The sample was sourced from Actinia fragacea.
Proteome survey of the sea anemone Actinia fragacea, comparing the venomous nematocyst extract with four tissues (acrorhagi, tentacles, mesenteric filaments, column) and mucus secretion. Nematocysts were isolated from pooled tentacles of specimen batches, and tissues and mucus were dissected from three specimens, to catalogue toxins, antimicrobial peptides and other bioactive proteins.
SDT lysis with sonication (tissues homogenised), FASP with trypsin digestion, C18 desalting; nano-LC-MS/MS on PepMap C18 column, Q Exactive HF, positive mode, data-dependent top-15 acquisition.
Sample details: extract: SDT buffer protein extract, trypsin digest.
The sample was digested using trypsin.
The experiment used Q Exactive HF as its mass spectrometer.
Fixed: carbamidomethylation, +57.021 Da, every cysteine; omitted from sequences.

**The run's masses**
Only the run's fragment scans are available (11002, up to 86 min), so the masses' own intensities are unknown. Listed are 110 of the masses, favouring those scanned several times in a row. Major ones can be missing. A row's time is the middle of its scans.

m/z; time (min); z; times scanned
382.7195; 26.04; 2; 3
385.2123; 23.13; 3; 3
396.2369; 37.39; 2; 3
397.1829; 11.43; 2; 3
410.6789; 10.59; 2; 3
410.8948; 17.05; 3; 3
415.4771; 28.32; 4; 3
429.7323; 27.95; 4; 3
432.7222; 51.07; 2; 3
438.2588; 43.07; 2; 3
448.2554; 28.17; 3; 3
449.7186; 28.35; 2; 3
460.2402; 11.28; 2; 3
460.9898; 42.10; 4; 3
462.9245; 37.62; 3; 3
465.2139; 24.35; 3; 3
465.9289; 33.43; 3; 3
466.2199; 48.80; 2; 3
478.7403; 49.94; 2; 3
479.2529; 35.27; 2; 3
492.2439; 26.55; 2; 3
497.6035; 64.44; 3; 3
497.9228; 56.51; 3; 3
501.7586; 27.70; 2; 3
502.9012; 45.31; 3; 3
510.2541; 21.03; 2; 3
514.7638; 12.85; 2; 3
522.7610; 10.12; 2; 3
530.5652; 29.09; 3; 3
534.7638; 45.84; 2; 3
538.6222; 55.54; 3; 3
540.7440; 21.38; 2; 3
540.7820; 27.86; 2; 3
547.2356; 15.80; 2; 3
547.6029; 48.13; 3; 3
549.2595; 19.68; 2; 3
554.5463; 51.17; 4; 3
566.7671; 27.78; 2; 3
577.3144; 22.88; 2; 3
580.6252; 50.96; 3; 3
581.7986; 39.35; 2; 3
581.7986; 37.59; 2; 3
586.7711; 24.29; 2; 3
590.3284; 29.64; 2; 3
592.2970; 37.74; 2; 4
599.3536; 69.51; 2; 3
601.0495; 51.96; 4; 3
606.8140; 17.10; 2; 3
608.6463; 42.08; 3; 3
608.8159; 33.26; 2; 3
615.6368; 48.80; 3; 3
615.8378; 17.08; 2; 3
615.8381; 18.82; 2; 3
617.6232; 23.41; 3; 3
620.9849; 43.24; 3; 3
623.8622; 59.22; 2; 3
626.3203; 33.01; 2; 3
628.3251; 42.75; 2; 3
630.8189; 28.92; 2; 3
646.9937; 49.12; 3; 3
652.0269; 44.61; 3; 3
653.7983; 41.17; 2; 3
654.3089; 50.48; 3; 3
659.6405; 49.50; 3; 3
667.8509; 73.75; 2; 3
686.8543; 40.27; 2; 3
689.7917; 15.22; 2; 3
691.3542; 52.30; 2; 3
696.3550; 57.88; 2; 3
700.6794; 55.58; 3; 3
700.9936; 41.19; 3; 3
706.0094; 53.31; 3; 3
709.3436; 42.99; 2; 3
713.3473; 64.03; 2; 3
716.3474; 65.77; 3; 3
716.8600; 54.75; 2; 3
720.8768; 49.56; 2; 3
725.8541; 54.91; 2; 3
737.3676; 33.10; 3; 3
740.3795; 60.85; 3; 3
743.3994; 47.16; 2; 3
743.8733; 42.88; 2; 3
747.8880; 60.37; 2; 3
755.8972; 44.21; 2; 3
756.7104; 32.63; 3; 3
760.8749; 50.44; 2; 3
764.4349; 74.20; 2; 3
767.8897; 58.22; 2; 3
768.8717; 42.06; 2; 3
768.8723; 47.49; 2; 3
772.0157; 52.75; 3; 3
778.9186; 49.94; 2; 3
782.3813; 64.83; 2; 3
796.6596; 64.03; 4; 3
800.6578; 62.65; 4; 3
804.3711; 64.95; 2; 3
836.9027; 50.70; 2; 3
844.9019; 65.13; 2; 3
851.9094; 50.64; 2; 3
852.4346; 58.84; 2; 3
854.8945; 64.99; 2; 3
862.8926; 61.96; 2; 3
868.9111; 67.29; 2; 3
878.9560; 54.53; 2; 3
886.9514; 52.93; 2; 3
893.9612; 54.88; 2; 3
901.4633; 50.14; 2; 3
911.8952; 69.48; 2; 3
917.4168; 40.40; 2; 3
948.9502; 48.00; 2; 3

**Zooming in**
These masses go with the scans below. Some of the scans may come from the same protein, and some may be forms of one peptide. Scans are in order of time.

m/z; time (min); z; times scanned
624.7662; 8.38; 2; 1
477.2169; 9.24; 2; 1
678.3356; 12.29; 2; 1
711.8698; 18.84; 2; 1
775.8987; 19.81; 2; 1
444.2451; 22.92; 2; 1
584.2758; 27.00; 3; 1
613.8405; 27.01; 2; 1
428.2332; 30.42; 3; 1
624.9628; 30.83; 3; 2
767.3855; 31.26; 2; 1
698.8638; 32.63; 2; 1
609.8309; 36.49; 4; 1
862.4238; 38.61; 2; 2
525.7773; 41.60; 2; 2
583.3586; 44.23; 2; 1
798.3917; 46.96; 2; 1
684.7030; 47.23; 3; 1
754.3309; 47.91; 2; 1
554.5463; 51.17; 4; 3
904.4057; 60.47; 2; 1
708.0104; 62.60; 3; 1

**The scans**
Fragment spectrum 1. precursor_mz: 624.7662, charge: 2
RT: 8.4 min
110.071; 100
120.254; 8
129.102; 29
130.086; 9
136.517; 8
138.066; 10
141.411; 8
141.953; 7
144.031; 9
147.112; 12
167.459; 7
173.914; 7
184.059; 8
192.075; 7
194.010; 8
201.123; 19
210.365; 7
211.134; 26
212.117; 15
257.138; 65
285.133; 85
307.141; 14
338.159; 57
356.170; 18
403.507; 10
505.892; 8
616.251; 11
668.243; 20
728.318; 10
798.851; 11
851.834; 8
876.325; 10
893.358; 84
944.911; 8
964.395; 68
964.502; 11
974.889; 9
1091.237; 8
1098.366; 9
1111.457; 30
Matched peaks: y1 +K 147.112; y2 +C 307.141; y5 +CNS 668.243; y7 +PQ 893.358; y8 +A 964.395; y9 +F 1111.457; b2 +HF 285.133; b3 +A 356.170; y1-H2O 129.102; y1-NH3 130.086; y7-NH3 876.325; b3-H2O 338.159; a2 257.138; parent-NH3++ 616.251; immonium H 110.071
Leading candidate: HFAPQCNSCK
Confidence: confident, 99%
Other possibilities: none

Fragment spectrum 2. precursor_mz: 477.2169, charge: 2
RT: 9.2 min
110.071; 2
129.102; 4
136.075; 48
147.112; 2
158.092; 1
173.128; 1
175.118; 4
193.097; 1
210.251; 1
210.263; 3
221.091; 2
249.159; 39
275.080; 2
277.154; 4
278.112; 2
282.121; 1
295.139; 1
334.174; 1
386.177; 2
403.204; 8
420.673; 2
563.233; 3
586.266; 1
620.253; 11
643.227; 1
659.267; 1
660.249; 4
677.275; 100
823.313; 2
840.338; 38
Matched peaks: y1 +R 175.118; y4 +GGN 403.204; y5 +C 563.233; y5++ 282.121; y6 +G 620.253; y7 +G 677.275; y8 +Y 840.338; y8++ 420.673; b2 +IY 277.154; b3 +G 334.174; y1-NH3 158.092; y4-NH3 386.177; y7-NH3 660.249; y8-NH3 823.313; a2 249.159; internal YG-CO 193.097; internal YG 221.091; internal GGC 275.080; internal YGG 278.112; immonium Y 136.075
Leading candidate: IYGGCGGNR
Confidence: confident, 99%
Other possibilities: none

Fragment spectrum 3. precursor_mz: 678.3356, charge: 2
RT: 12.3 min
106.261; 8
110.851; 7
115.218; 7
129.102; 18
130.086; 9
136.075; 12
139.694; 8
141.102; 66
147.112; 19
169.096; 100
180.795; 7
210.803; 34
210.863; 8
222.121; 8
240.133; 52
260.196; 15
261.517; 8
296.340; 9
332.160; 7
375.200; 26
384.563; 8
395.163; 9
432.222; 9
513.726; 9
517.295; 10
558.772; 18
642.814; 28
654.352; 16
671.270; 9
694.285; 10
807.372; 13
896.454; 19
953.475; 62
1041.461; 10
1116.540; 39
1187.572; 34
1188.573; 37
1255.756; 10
Matched peaks: y1 +K 147.112; y2 +I 260.196; y4 +QE 517.295; y5 +H 654.352; y8 +GGQ 896.454; y9 +G 953.475; y10 +Y 1116.540; y10++ 558.772; y11 +A 1187.572; y12++ +P 642.814; b2 +AP 169.096; b3 +A 240.133; y1-H2O 129.102; y1-NH3 130.086; b3-H2O 222.121; a2 141.102; internal PAY 332.160; internal HQE 395.163; immonium Y 136.075; y11 iso1 1188.573
Leading candidate: APAYGGGQHQEIK
Confidence: confident, 99%
Other possibilities: none

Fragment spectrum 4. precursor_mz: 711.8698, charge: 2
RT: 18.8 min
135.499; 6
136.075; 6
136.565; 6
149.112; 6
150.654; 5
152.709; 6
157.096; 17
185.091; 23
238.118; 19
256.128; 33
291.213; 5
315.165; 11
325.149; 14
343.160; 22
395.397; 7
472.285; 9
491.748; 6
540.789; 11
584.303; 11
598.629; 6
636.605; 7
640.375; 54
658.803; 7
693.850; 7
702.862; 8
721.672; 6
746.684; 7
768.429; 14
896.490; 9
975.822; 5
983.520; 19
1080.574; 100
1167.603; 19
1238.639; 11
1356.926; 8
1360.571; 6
Matched peaks: y4 472.285; y6 +PA 640.375; y7 +Q 768.429; y9 +GA 896.490; y10 +S 983.520; y11 +P 1080.574; y11++ 540.789; y12 +S 1167.603; y12++ 584.303; y13 +A 1238.639; b2 +SP 185.091; b3 +A 256.128; b4 +S 343.160; b3-H2O 238.118; b4-H2O 325.149; a2 157.096; a4 315.165; parent-H2O++ 702.862
Leading candidate: SPASPSGAQPAPTVR
Confidence: confident, 99%
Other possibilities: none

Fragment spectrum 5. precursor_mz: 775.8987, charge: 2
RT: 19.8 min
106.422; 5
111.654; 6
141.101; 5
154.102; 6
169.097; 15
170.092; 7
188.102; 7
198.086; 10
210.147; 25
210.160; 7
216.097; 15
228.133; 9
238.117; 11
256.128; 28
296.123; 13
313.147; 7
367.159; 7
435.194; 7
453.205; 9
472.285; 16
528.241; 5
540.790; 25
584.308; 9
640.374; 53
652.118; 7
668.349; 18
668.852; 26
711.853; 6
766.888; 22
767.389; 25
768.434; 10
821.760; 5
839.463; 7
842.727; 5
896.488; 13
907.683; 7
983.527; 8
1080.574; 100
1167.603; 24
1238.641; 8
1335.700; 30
Against scan 4, the neutral mass is about 128.06 Da heavier. The peaks in common include that scan's y7, y9, y10, y11, y11++, y12, y12++ and y13. Shifted by that mass: scan 4's b2 to 313.147 (b3 here).
Matched peaks: y4 472.285; y6 +PA 640.374; y7 +Q 768.434; y8 +A 839.463; y9 +G 896.488; y10 +S 983.527; y11 +P 1080.574; y11++ 540.790; y12 +S 1167.603; y12++ 584.308; y13 +A 1238.641; y14 +P 1335.700; y14++ 668.349; b2 +QS 216.097; b3 +P 313.147; b2-H2O 198.086; b3-NH3 296.123; b4-NH3 367.159; b5-H2O 453.205; a2 188.102; parent-H2O++ 766.888; parent-NH3++ 767.389; internal PA-CO 141.101; internal PA 169.097; internal SPA-H2O 238.117; internal SPA 256.128; y14++ iso1 668.852
Leading candidate: QSPASPSGAQPAPTVR
Confidence: confident, 99%
Other possibilities: none

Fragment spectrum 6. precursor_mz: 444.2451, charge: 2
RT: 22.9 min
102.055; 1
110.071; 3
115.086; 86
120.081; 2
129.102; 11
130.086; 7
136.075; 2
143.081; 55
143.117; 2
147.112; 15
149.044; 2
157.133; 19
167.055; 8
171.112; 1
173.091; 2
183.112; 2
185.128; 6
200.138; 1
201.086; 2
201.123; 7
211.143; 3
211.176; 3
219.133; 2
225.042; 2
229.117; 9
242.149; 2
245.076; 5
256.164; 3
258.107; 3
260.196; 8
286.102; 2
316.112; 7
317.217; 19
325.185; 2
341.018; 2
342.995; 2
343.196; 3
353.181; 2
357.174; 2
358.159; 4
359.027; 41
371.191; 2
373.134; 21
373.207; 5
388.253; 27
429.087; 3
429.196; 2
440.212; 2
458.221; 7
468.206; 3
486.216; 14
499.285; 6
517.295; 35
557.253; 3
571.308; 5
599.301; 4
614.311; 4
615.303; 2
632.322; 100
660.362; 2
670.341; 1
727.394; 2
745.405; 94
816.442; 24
Matched peaks: y1 +K 147.112; y2 +I 260.196; y3 +G 317.217; y4 +A 388.253; y5 +E 517.295; y6 +D 632.322; y7 +L 745.405; y7++ 373.207; y8 +A 816.442; b2 +AA 143.081; b3 +L 256.164; b4 +D 371.191; y1-H2O 129.102; y1-NH3 130.086; y5-H2O 499.285; y6-H2O 614.311; y7-H2O 727.394; b4-H2O 353.181; a2 115.086; a4 343.196; internal GI-CO 143.117; internal AL-CO 157.133; internal GI 171.112; internal EA-CO 173.091; internal AL 185.128; internal EA 201.086; internal LD-CO 201.123; internal LD 229.117; internal AGI 242.149; internal DE 245.076; internal EAG 258.107; internal DEA 316.112; internal LDE 358.159; internal DEAG 373.134; internal ALDE 429.196; immonium E 102.055
Leading candidate: AALDEAGIK
Confidence: confident, 99%
Other possibilities: none

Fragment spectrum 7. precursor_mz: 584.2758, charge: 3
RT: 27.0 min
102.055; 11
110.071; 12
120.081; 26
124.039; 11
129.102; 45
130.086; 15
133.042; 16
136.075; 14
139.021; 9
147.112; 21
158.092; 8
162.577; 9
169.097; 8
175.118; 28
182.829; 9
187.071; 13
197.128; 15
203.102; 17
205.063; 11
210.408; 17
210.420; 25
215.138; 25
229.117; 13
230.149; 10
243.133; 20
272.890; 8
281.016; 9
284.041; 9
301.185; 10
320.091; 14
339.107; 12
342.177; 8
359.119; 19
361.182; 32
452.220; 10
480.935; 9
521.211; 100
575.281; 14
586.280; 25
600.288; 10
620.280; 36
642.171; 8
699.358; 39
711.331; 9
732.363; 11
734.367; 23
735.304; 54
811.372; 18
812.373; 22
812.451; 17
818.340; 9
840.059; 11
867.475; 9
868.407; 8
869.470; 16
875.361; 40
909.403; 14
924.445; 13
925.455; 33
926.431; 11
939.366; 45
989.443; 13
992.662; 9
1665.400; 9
Matched peaks: y1 +R 175.118; y3 +GE 361.182; y4 +C 521.211; y5 +V 620.280; y6 +D 735.304; y8 +GM[Oxidation] 939.366; b5 586.280; b6 +I 699.358; b7 +I 812.451; b8 +G 869.470; y1-NH3 158.092; y7-CH4SO 818.340; y8-CH4SO 875.361; internal GM[Oxidation]D 320.091; internal DNE 359.119; immonium E 102.055; immonium C(cam) 133.042
Leading candidate: VKDNEIIGM[Oxidation]DVCGER
Confidence: confident, 98%
Other possibilities: none

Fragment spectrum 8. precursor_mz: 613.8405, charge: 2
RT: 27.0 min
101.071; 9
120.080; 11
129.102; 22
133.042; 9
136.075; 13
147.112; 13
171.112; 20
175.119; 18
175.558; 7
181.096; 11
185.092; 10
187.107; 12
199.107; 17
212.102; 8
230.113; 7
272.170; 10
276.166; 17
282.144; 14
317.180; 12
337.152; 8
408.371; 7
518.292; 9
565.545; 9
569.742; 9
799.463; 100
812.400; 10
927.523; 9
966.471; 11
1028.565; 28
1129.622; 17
Matched peaks: y1 +R 175.119; y2 +T 276.166; y4 +IE 518.292; y7 +PAI 799.463; y8 +Q 927.523; y9 +T 1028.565; y10 +T 1129.622; b2 +PT 199.107; b2-H2O 181.096; b3-H2O 282.144; a2 171.112; internal TQ-H2O 212.102; internal TQ 230.113; immonium Q 101.071
Leading candidate: PTTQPAIIETR
Confidence: confident, 99%
Other possibilities: none

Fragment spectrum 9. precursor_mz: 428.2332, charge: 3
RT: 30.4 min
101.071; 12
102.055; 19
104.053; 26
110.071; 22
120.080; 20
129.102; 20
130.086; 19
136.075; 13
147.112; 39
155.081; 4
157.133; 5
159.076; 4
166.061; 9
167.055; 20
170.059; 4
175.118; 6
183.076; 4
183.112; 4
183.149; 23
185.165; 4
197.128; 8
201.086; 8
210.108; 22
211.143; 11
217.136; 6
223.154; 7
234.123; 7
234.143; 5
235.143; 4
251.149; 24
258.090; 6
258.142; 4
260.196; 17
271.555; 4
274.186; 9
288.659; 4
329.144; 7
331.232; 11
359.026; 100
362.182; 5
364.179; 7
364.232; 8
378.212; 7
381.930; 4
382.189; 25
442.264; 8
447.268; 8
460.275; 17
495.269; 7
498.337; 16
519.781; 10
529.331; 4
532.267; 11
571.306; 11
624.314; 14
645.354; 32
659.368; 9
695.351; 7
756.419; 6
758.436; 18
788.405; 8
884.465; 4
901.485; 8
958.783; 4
Matched peaks: y1 +K 147.112; y2 +I 260.196; y3 +A 331.232; y4 +E 460.275; y6 +AQ 659.368; y7 +E 788.405; y9++ +HI 519.781; b3 +MIH 382.189; b4 +I 495.269; b5 +E 624.314; b6 +A 695.351; y1-H2O 129.102; y1-NH3 130.086; y4-H2O 442.264; y5-NH3 571.306; y8-NH3 884.465; b3-H2O 364.179; a2 217.136; internal EAQ 329.144; internal IHI 364.232; immonium Q 101.071; immonium E 102.055; immonium M 104.053; immonium H 110.071
Leading candidate: MIHIEAQEAIK
Confidence: confident, 99%
Other possibilities: none

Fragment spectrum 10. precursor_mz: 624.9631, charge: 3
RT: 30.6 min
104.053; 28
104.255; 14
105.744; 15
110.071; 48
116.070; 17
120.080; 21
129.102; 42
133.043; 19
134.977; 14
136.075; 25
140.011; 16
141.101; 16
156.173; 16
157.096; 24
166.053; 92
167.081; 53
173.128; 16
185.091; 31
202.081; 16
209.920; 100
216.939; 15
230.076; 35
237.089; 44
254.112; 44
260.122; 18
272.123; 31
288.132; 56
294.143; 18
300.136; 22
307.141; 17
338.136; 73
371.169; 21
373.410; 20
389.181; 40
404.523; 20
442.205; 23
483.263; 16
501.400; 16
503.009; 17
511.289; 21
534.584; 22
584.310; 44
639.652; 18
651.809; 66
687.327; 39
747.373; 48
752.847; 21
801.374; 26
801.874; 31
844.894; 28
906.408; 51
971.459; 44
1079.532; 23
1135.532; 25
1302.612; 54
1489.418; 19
Matched peaks: y5 483.263; y6 +T 584.310; y7 +Y 747.373; y9 +SH 971.459; y12 +PAY 1302.612; y12++ 651.809; y13++ +A 687.327; y14++ +M 752.847; y15++ +P 801.374; y15+++ 534.584; y16++ +S 844.894; b2 +PS 185.091; b3 +S 272.123; b2-H2O 167.081; b3-H2O 254.112; a2 157.096; internal PMA 300.136; internal MAPA 371.169; immonium M 104.053; immonium H 110.071; immonium Y 136.075; y15++ iso1 801.874
Leading candidate: PSSPMAPAYSHYTGGPPR
Confidence: confident, 99%
Other possibilities: none

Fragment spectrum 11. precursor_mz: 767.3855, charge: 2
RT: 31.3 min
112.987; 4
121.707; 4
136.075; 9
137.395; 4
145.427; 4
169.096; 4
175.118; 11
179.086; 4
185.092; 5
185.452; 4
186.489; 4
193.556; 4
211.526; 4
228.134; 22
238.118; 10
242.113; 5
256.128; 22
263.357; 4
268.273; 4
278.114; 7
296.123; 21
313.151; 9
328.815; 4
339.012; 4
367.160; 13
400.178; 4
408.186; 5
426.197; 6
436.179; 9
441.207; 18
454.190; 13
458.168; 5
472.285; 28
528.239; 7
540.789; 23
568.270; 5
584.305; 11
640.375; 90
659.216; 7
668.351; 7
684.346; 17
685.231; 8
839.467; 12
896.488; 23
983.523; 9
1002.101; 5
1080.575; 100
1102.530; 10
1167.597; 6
Relative to scan 5, the neutral mass is about 17.03 Da lighter. Recurring here: that scan's y8, y9, y10, y11, y11++, y12, y12++ and y14++. Moved by the same mass: that scan's b3 to 296.123.
Matched peaks: y1 +R 175.118; y4 +PTV 472.285; y6 +PA 640.375; y8 +AQ 839.467; y9 +G 896.488; y10 +S 983.523; y11 +P 1080.575; y11++ 540.789; y12 +S 1167.597; y12++ 584.305; y14++ +PA 668.351; b3 +[Gln->pyro-Glu]-QSP 296.123; b4 +A 367.160; b5 +S 454.190; b3-H2O 278.114; b5-H2O 436.179; a5 426.197; internal PA 169.096; internal SP 185.092; internal SPA-H2O 238.118; internal PSG 242.113; internal SPA 256.128; internal PSGA 313.151; internal PSGAQ 441.207
Leading candidate: [Gln->pyro-Glu]-QSPASPSGAQPAPTVR
Confidence: confident, 99%
Other possibilities: none

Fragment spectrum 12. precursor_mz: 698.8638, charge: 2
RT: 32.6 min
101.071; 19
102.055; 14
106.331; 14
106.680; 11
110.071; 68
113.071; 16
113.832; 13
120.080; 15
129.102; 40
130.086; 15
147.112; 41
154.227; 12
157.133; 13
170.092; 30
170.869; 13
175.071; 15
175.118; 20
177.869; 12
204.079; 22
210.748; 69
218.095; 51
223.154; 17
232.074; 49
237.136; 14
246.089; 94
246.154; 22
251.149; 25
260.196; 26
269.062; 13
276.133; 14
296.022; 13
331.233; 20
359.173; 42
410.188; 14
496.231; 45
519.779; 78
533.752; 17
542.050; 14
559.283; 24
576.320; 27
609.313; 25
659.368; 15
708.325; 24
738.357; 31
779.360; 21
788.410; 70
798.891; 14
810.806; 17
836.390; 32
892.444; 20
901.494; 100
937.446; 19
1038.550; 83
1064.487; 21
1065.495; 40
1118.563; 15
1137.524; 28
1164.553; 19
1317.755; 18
Relative to scan 9, the neutral mass is about 114.04 Da heavier. Shared peaks include that scan's y1, y2, y3, y6, y7 and y9++. Moved by the same mass: scan 9's b3 to 496.231 (b4 here), b4 to 609.313 (b5 here), b5 to 738.357 (b6 here).
Matched peaks: y1 +K 147.112; y2 +I 260.196; y3 +A 331.233; y6 +AQE 659.368; y7 +E 788.410; y8 +I 901.494; y9 +H 1038.550; y9++ 519.779; y10++ +I 576.320; b2 +NM 246.089; b3 +I 359.173; b4 +H 496.231; b5 +I 609.313; b6 +E 738.357; b8 +AQ 937.446; b9++ +E 533.752; b10 +A 1137.524; y1-H2O 129.102; y1-NH3 130.086; a2 218.095; internal IH-CO 223.154; internal IH 251.149; immonium Q 101.071; immonium E 102.055; immonium H 110.071
Leading candidate: NMIHIEAQEAIK
Confidence: confident, 99%
Other possibilities: none

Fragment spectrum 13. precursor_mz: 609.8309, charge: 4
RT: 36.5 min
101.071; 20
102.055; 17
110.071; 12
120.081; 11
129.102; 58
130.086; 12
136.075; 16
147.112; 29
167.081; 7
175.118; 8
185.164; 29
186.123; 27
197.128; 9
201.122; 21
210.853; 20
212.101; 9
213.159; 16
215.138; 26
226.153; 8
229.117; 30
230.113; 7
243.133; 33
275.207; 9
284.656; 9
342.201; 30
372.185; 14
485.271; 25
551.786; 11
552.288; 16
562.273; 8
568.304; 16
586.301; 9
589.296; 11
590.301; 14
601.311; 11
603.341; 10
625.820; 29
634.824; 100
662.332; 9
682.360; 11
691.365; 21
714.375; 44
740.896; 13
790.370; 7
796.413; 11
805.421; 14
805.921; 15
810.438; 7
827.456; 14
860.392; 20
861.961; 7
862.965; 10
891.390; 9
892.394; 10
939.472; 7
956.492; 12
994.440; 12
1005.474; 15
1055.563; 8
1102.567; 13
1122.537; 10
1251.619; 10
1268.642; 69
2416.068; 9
Matched peaks: none
Leading candidate: unassigned

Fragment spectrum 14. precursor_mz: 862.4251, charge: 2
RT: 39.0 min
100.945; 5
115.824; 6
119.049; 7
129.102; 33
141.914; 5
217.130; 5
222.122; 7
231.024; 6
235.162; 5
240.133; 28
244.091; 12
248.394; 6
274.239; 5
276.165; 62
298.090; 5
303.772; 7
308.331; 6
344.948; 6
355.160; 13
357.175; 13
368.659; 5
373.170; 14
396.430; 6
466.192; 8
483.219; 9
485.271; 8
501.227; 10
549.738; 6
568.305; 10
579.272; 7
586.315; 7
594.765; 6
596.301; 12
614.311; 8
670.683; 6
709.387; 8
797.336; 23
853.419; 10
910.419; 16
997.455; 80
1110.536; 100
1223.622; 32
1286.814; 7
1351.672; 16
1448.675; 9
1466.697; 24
Matched peaks: y2 +TR 276.165; y6 797.336; y7 +I 910.419; y8 +S 997.455; y9 +L 1110.536; y10 +I 1223.622; y11 +Q 1351.672; y12 +D 1466.697; b3 +EKD 373.170; b4 +Q 501.227; b5 +I 614.311; b12 1448.675; b2-H2O 240.133; b3-H2O 355.160; b4-H2O 483.219; b5-H2O 596.301; b6-H2O 709.387; a5 586.315; parent-H2O++ 853.419; internal DQ 244.091; internal DQI 357.175; internal KDQI 485.271
Leading candidate: EKDQILSINYEDTR
Confidence: confident, 99%
Other possibilities: none

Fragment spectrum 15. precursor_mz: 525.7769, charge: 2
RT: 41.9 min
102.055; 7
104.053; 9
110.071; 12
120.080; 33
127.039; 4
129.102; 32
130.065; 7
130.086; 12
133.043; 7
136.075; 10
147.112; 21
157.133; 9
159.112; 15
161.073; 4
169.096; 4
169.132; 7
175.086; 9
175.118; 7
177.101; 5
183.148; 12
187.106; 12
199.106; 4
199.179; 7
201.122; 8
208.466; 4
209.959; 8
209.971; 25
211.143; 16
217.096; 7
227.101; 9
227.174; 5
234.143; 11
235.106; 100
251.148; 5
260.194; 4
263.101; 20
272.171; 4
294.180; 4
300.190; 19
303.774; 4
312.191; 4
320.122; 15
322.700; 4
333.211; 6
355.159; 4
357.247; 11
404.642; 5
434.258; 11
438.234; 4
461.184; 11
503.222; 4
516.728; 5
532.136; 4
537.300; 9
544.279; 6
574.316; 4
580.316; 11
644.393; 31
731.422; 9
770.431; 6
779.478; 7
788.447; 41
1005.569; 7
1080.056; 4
Matched peaks: y1 +K 147.112; y2 +S 234.143; y3 +V 333.211; y4 +T 434.258; y6 +PL 644.393; y6++ 322.700; y7 +S 731.422; y8 +G 788.447; b2 +DF 263.101; b3 +G 320.122; y1-H2O 129.102; y1-NH3 130.086; y8-H2O 770.431; a2 235.106; internal VS-CO 159.112; internal VS-H2O 169.096; internal PL-CO 183.148; internal VS 187.106; internal TV 201.122; internal PL 211.143; internal PLT-H2O 294.180; internal PLT 312.191; immonium F 120.080
Leading candidate: DFGSPLTVSK
Confidence: confident, 99%
Other possibilities: none

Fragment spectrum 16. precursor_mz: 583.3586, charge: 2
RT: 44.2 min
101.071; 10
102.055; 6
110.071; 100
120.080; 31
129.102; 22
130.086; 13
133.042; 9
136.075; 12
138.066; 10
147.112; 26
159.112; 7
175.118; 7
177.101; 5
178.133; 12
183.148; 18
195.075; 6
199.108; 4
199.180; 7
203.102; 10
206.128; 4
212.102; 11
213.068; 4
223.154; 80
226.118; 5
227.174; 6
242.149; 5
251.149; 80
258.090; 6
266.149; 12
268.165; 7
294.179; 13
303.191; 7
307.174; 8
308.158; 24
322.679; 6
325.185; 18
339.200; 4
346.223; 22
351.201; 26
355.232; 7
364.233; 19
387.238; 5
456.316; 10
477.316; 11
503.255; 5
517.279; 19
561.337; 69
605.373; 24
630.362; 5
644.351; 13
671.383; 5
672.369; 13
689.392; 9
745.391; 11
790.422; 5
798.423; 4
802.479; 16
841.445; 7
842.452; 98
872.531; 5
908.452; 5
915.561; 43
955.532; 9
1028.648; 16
Matched peaks: y1 +K 147.112; y2 +F 294.179; y3 +G 351.201; y5 +PI 561.337; y6 +Q 689.392; y7 +I 802.479; y8 +I 915.561; y9 +L 1028.648; b2 +HL 251.149; b3 +I 364.233; b4 +I 477.316; b5 +Q 605.373; b5++ 303.191; b8 +PIG 872.531; y1-H2O 129.102; y1-NH3 130.086; y6-NH3 672.369; b3-H2O 346.223; a2 223.154; internal LI-CO 199.180; internal QP 226.118; internal LI 227.174; internal IQ 242.149; internal PIG 268.165; internal IQP 339.200; internal IIQ 355.232; immonium Q 101.071; immonium H 110.071; immonium F 120.080
Leading candidate: HLIIQPIGFK
Confidence: confident, 99%
Other possibilities: none
Likely co-fragmented peptide: NPLPTPQMLR [z=2] - y1 175.118; b2 212.102; b3 325.185; y5 644.351; y7 842.452; y8 955.532

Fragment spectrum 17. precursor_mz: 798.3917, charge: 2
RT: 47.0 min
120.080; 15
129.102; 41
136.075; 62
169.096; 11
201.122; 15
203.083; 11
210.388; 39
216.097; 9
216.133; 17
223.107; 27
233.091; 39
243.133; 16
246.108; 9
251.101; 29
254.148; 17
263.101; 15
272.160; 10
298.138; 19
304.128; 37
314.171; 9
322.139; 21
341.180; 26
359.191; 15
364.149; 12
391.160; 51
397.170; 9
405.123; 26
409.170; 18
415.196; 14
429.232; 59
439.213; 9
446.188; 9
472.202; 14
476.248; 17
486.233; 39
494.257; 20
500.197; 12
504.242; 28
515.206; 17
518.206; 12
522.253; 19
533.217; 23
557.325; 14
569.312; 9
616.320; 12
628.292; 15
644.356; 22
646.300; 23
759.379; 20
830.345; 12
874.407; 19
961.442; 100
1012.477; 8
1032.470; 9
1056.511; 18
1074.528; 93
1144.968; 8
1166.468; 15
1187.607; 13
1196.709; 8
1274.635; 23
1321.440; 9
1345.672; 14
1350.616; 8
Matched peaks: y4 429.232; y5 +K 557.325; y6 +S 644.356; y7 +D 759.379; y8 +D 874.407; y9 +S 961.442; y10 +I 1074.528; y11 +I 1187.607; y12 +S 1274.635; y13 +A 1345.672; b2 +YS 251.101; b3 +A 322.139; b4 +S 409.170; b5 +I 522.253; y2-H2O 243.133; y3-H2O 314.171; y10-H2O 1056.511; b2-H2O 233.091; b3-H2O 304.128; b4-H2O 391.160; b5-H2O 504.242; a2 223.107; a5 494.257; internal PA 169.096; internal SI 201.122; internal SK 216.133; internal SAS 246.108; internal ASI-H2O 254.148; internal ASI 272.160; internal PAE 298.138; internal SASI 359.191; internal SDDS 405.123; internal DDSK 446.188; immonium Y 136.075
Leading candidate: YSASIISDDSKPAEL
Confidence: confident, 99%
Other possibilities: none

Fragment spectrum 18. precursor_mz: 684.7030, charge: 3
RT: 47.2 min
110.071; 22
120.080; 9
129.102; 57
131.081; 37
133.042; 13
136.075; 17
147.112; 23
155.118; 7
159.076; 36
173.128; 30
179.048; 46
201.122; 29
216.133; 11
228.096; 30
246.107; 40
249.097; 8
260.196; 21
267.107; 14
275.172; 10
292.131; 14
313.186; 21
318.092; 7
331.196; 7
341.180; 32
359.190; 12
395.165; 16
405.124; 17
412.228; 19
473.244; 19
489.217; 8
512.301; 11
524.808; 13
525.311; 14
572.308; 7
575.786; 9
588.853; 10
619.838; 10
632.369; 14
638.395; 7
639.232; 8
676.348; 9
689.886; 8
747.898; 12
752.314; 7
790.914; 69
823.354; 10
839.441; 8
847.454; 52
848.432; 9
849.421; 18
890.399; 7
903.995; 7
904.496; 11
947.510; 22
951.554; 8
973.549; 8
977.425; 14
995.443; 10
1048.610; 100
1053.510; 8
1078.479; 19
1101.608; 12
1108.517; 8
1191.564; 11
Matched peaks: y1 +K 147.112; y3 +GA 275.172; y4 +H 412.228; y5 +L 525.311; y6 +L 638.395; y9 +AEL 951.554; y10 +P 1048.610; y10++ 524.808; y11++ +K 588.853; y12++ +S 632.369; y13++ +D 689.886; y15++ +SD 790.914; y16++ +I 847.454; y17++ +I 903.995; y18++ +S 947.510; b2 +SA 159.076; b3 +S 246.107; b4 +I 359.190; y1-H2O 129.102; y2-NH3 201.122; b3-H2O 228.096; b4-H2O 341.180; a2 131.081; a4 331.196; internal SK 216.133; internal SKP 313.186; internal SDD 318.092; internal SDDS 405.124; immonium H 110.071; y17++ iso1 904.496
Leading candidate: SASIISDDSKPAELLLHGAK
Confidence: confident, 99%
Other possibilities: none

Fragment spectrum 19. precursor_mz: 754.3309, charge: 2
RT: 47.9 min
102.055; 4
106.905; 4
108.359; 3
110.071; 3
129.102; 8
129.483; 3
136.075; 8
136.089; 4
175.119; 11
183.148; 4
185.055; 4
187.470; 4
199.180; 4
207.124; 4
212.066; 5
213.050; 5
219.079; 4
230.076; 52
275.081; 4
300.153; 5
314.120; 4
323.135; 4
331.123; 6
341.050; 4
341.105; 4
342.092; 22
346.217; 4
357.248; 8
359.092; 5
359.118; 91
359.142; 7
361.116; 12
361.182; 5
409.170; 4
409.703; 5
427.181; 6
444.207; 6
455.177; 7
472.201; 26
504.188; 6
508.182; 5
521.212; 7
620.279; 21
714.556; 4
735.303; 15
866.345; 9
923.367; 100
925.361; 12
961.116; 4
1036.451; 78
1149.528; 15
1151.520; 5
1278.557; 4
Relative to scan 7, the neutral mass is about 243.16 Da lighter. Recurring here: that scan's y1, y3, y4, y5 and y6.
Matched peaks: y1 +R 175.119; y3 +GE 361.182; y4 +C 521.212; y5 +V 620.279; y6 +D 735.303; y7 +M 866.345; y8 +G 923.367; y9 +I 1036.451; y10 +I 1149.528; b2 +DN 230.076; b3 +E 359.118; b4 +I 472.201; y4-NH3 504.188; b2-H2O 212.066; b2-NH3 213.050; b3-H2O 341.105; b3-NH3 342.092; b4-NH3 455.177; a3 331.123; a4 444.207; immonium E 102.055
Leading candidate: DNEIIGMDVCGER
Confidence: confident, 99%
Other possibilities: none

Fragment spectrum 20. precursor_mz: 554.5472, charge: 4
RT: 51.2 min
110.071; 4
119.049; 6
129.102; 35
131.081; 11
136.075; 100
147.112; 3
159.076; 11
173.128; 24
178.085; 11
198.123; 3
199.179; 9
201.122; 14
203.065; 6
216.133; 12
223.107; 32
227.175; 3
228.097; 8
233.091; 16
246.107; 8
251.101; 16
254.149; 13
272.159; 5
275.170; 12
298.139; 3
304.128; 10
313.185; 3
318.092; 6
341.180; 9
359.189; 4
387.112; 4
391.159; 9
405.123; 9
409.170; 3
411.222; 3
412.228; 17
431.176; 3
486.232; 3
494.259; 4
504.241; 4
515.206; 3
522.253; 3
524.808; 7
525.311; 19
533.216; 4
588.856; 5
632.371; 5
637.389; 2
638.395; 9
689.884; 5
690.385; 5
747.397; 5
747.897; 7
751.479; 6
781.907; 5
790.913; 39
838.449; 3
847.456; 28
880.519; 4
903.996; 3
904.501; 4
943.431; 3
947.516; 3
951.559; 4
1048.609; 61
Compared with scan 18, this peptide measures about 163.07 Da heavier. The peaks in common include that scan's y10++, y11++, y12++, y13++, y15++, y16++, y17++ and y18++. Shifted by that mass: scan 18's b3 to 409.170 (b4 here), b4 to 522.253 (b5 here).
Matched peaks: y1 +K 147.112; y3 +GA 275.170; y4 +H 412.228; y5 +L 525.311; y6 +L 638.395; y7 +L 751.479; y8 +E 880.519; y9 +A 951.559; y10 +P 1048.609; y10++ 524.808; y11++ +K 588.856; y12++ +S 632.371; y13++ +D 689.884; y14++ +D 747.397; y15++ +S 790.913; y16++ +I 847.456; y17++ +I 903.996; y18++ +S 947.516; b2 +YS 251.101; b4 +AS 409.170; b5 +I 522.253; y1-H2O 129.102; y2-NH3 201.122; y15-H2O++ 781.907; y16-H2O++ 838.449; b2-H2O 233.091; b3-H2O 304.128; b4-H2O 391.159; b5-H2O 504.241; a2 223.107; a5 494.259; internal SA-CO 131.081; internal SA 159.076; internal SK-H2O 198.123; internal II-CO 199.179; internal SD 203.065; internal SK 216.133; internal II 227.175; internal SAS-H2O 228.097; internal SAS 246.107; internal ASI-H2O 254.149; internal ASI 272.159; internal PAE 298.139; internal SKP 313.185; internal SDD 318.092; internal SASI 359.189; internal SDDS 405.123; internal PAEL 411.222; internal ISDD 431.176; internal PAELLL 637.389; immonium H 110.071; immonium Y 136.075; y13++ iso1 690.385; y14++ iso1 747.897; y17++ iso1 904.501
Leading candidate: YSASIISDDSKPAELLLHGAK
Confidence: confident, 99%
Other possibilities: none

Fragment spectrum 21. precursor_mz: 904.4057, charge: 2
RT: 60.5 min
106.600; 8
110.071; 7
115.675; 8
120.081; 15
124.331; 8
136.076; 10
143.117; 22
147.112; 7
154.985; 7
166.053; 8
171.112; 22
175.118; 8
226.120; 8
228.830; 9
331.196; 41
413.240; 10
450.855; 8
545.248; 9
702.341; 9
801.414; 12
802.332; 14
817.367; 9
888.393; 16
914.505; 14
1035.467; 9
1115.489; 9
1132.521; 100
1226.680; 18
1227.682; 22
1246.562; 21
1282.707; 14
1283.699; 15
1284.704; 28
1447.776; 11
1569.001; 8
Matched peaks: y1 +K 147.112; y3 +PS 331.196; y6 +ENQ 702.341; y7 +D 817.367; y8 +A 888.393; y9 +F 1035.467; y10 +P 1132.521; y11 +N 1246.562; b2 +GI 171.112; y10-NH3 1115.489; a2 143.117; immonium F 120.081
Leading candidate: GIEDFNPFADENQPSK
Confidence: fairly confident, 90%
Other possibilities: none

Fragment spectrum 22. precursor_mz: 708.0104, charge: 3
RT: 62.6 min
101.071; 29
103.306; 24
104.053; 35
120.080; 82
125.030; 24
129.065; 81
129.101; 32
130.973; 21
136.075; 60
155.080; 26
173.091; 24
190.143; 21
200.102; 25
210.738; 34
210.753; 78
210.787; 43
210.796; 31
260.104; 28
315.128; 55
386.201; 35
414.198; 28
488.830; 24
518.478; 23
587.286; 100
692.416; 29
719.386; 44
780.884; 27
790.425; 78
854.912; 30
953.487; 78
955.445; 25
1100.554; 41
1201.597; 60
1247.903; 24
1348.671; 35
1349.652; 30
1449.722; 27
Matched peaks: y6 719.386; y7 +A 790.425; y8 +Y 953.487; y9 +F 1100.554; y10 +T 1201.597; y11 +F 1348.671; y12 +T 1449.722; y14++ +MQ 854.912; b2 +AG 129.065; b3 +A 200.102; b4 +D 315.128; b5 +V 414.198; y1-H2O 129.101; y13-NH3++ 780.884; a2 101.071; a5 386.201; internal MQ 260.104; immonium M 104.053; immonium F 120.080; immonium Y 136.075
Leading candidate: AGADVMQTFTFYASEDKLK
Confidence: confident, 99%
Other possibilities: none

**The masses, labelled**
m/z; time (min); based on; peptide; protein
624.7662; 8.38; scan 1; HFAPQCNSCK; PDZ and LIM domain protein 5-like isoform X2 (A0A6P8J3P7)
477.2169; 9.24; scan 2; IYGGCGGNR; Actinia tenebrosa protease inhibitors (A0A6P8HC43)
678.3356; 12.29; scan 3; APAYGGGQHQEIK; PDZ and LIM domain protein 5-like isoform X2 (A0A6P8J3P7)
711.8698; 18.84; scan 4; SPASPSGAQPAPTVR; PDZ and LIM domain protein 5-like isoform X2 (A0A6P8J3P7)
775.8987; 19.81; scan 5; QSPASPSGAQPAPTVR; PDZ and LIM domain protein 5-like isoform X2 (A0A6P8J3P7)
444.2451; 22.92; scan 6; AALDEAGIK; Betaine--homocysteine S-methyltransferase 1-like isoform X1 (A0A6P8I1E8)
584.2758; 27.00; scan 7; VKDNEIIGM[Oxidation]DVCGER; Uncharacterized protein LOC116296656 (A0A6P8I6C6)
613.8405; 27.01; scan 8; PTTQPAIIETR; Secretory carrier-associated membrane protein (A0A6P8IDT1)
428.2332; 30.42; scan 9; MIHIEAQEAIK; PDZ and LIM domain protein 5-like isoform X2 (A0A6P8J3P7)
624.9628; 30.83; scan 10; PSSPMAPAYSHYTGGPPR; PDZ and LIM domain protein 5-like isoform X2 (A0A6P8J3P7)
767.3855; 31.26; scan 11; [Gln->pyro-Glu]-QSPASPSGAQPAPTVR; PDZ and LIM domain protein 5-like isoform X2 (A0A6P8J3P7)
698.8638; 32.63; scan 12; NMIHIEAQEAIK; PDZ and LIM domain protein 5-like isoform X2 (A0A6P8J3P7)
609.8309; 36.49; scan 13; unknown; -
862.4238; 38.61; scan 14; EKDQILSINYEDTR; PDZ and LIM domain protein 5-like isoform X2 (A0A6P8J3P7)
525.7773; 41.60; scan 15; DFGSPLTVSK; PDZ and LIM domain protein 5-like isoform X2 (A0A6P8J3P7)
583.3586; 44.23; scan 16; HLIIQPIGFK; Betaine--homocysteine S-methyltransferase 1-like isoform X1 (A0A6P8I1E8)
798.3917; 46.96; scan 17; YSASIISDDSKPAEL; Uncharacterized protein LOC116296656 (A0A6P8I6C6)
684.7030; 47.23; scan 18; SASIISDDSKPAELLLHGAK; Uncharacterized protein LOC116296656 (A0A6P8I6C6)
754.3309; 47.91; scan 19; DNEIIGMDVCGER; Uncharacterized protein LOC116296656 (A0A6P8I6C6)
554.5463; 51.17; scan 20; YSASIISDDSKPAELLLHGAK; Uncharacterized protein LOC116296656 (A0A6P8I6C6)
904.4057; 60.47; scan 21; GIEDFNPFADENQPSK; Secretory carrier-associated membrane protein (A0A6P8IDT1)
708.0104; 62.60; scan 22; AGADVMQTFTFYASEDKLK; Betaine--homocysteine S-methyltransferase 1-like isoform X1 (A0A6P8I1E8)

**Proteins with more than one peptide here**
- Scans 1, 3, 4, 5, 9, 10, 11, 12, 14 and 15: 9 peptides of PDZ and LIM domain protein 5-like isoform X2 (LOC116308055, A0A6P8J3P7, Actinia tenebrosa). These scans cover residues 27-36, 50-75, 130-145, 155-172, 383-395 and 467-476 of its 586 residues.
- Scans 6, 16 and 22: 3 peptides of Betaine--homocysteine S-methyltransferase 1-like isoform X1 (LOC116297504, A0A6P8I1E8, Actinia tenebrosa). These scans cover residues 60-78, 226-234 and 236-245 of its 408 residues.
- Scans 7, 17, 18, 19 and 20: 5 peptides of Uncharacterized protein LOC116296656 (LOC116296656, A0A6P8I6C6, Actinia tenebrosa). These scans cover residues 61-81 and 96-110 of its 115 residues.
- Scans 8 and 21: 2 peptides of Secretory carrier-associated membrane protein (LOC116299979, A0A6P8IDT1, Actinia tenebrosa). These scans cover residues 29-44 and 63-73 of its 339 residues.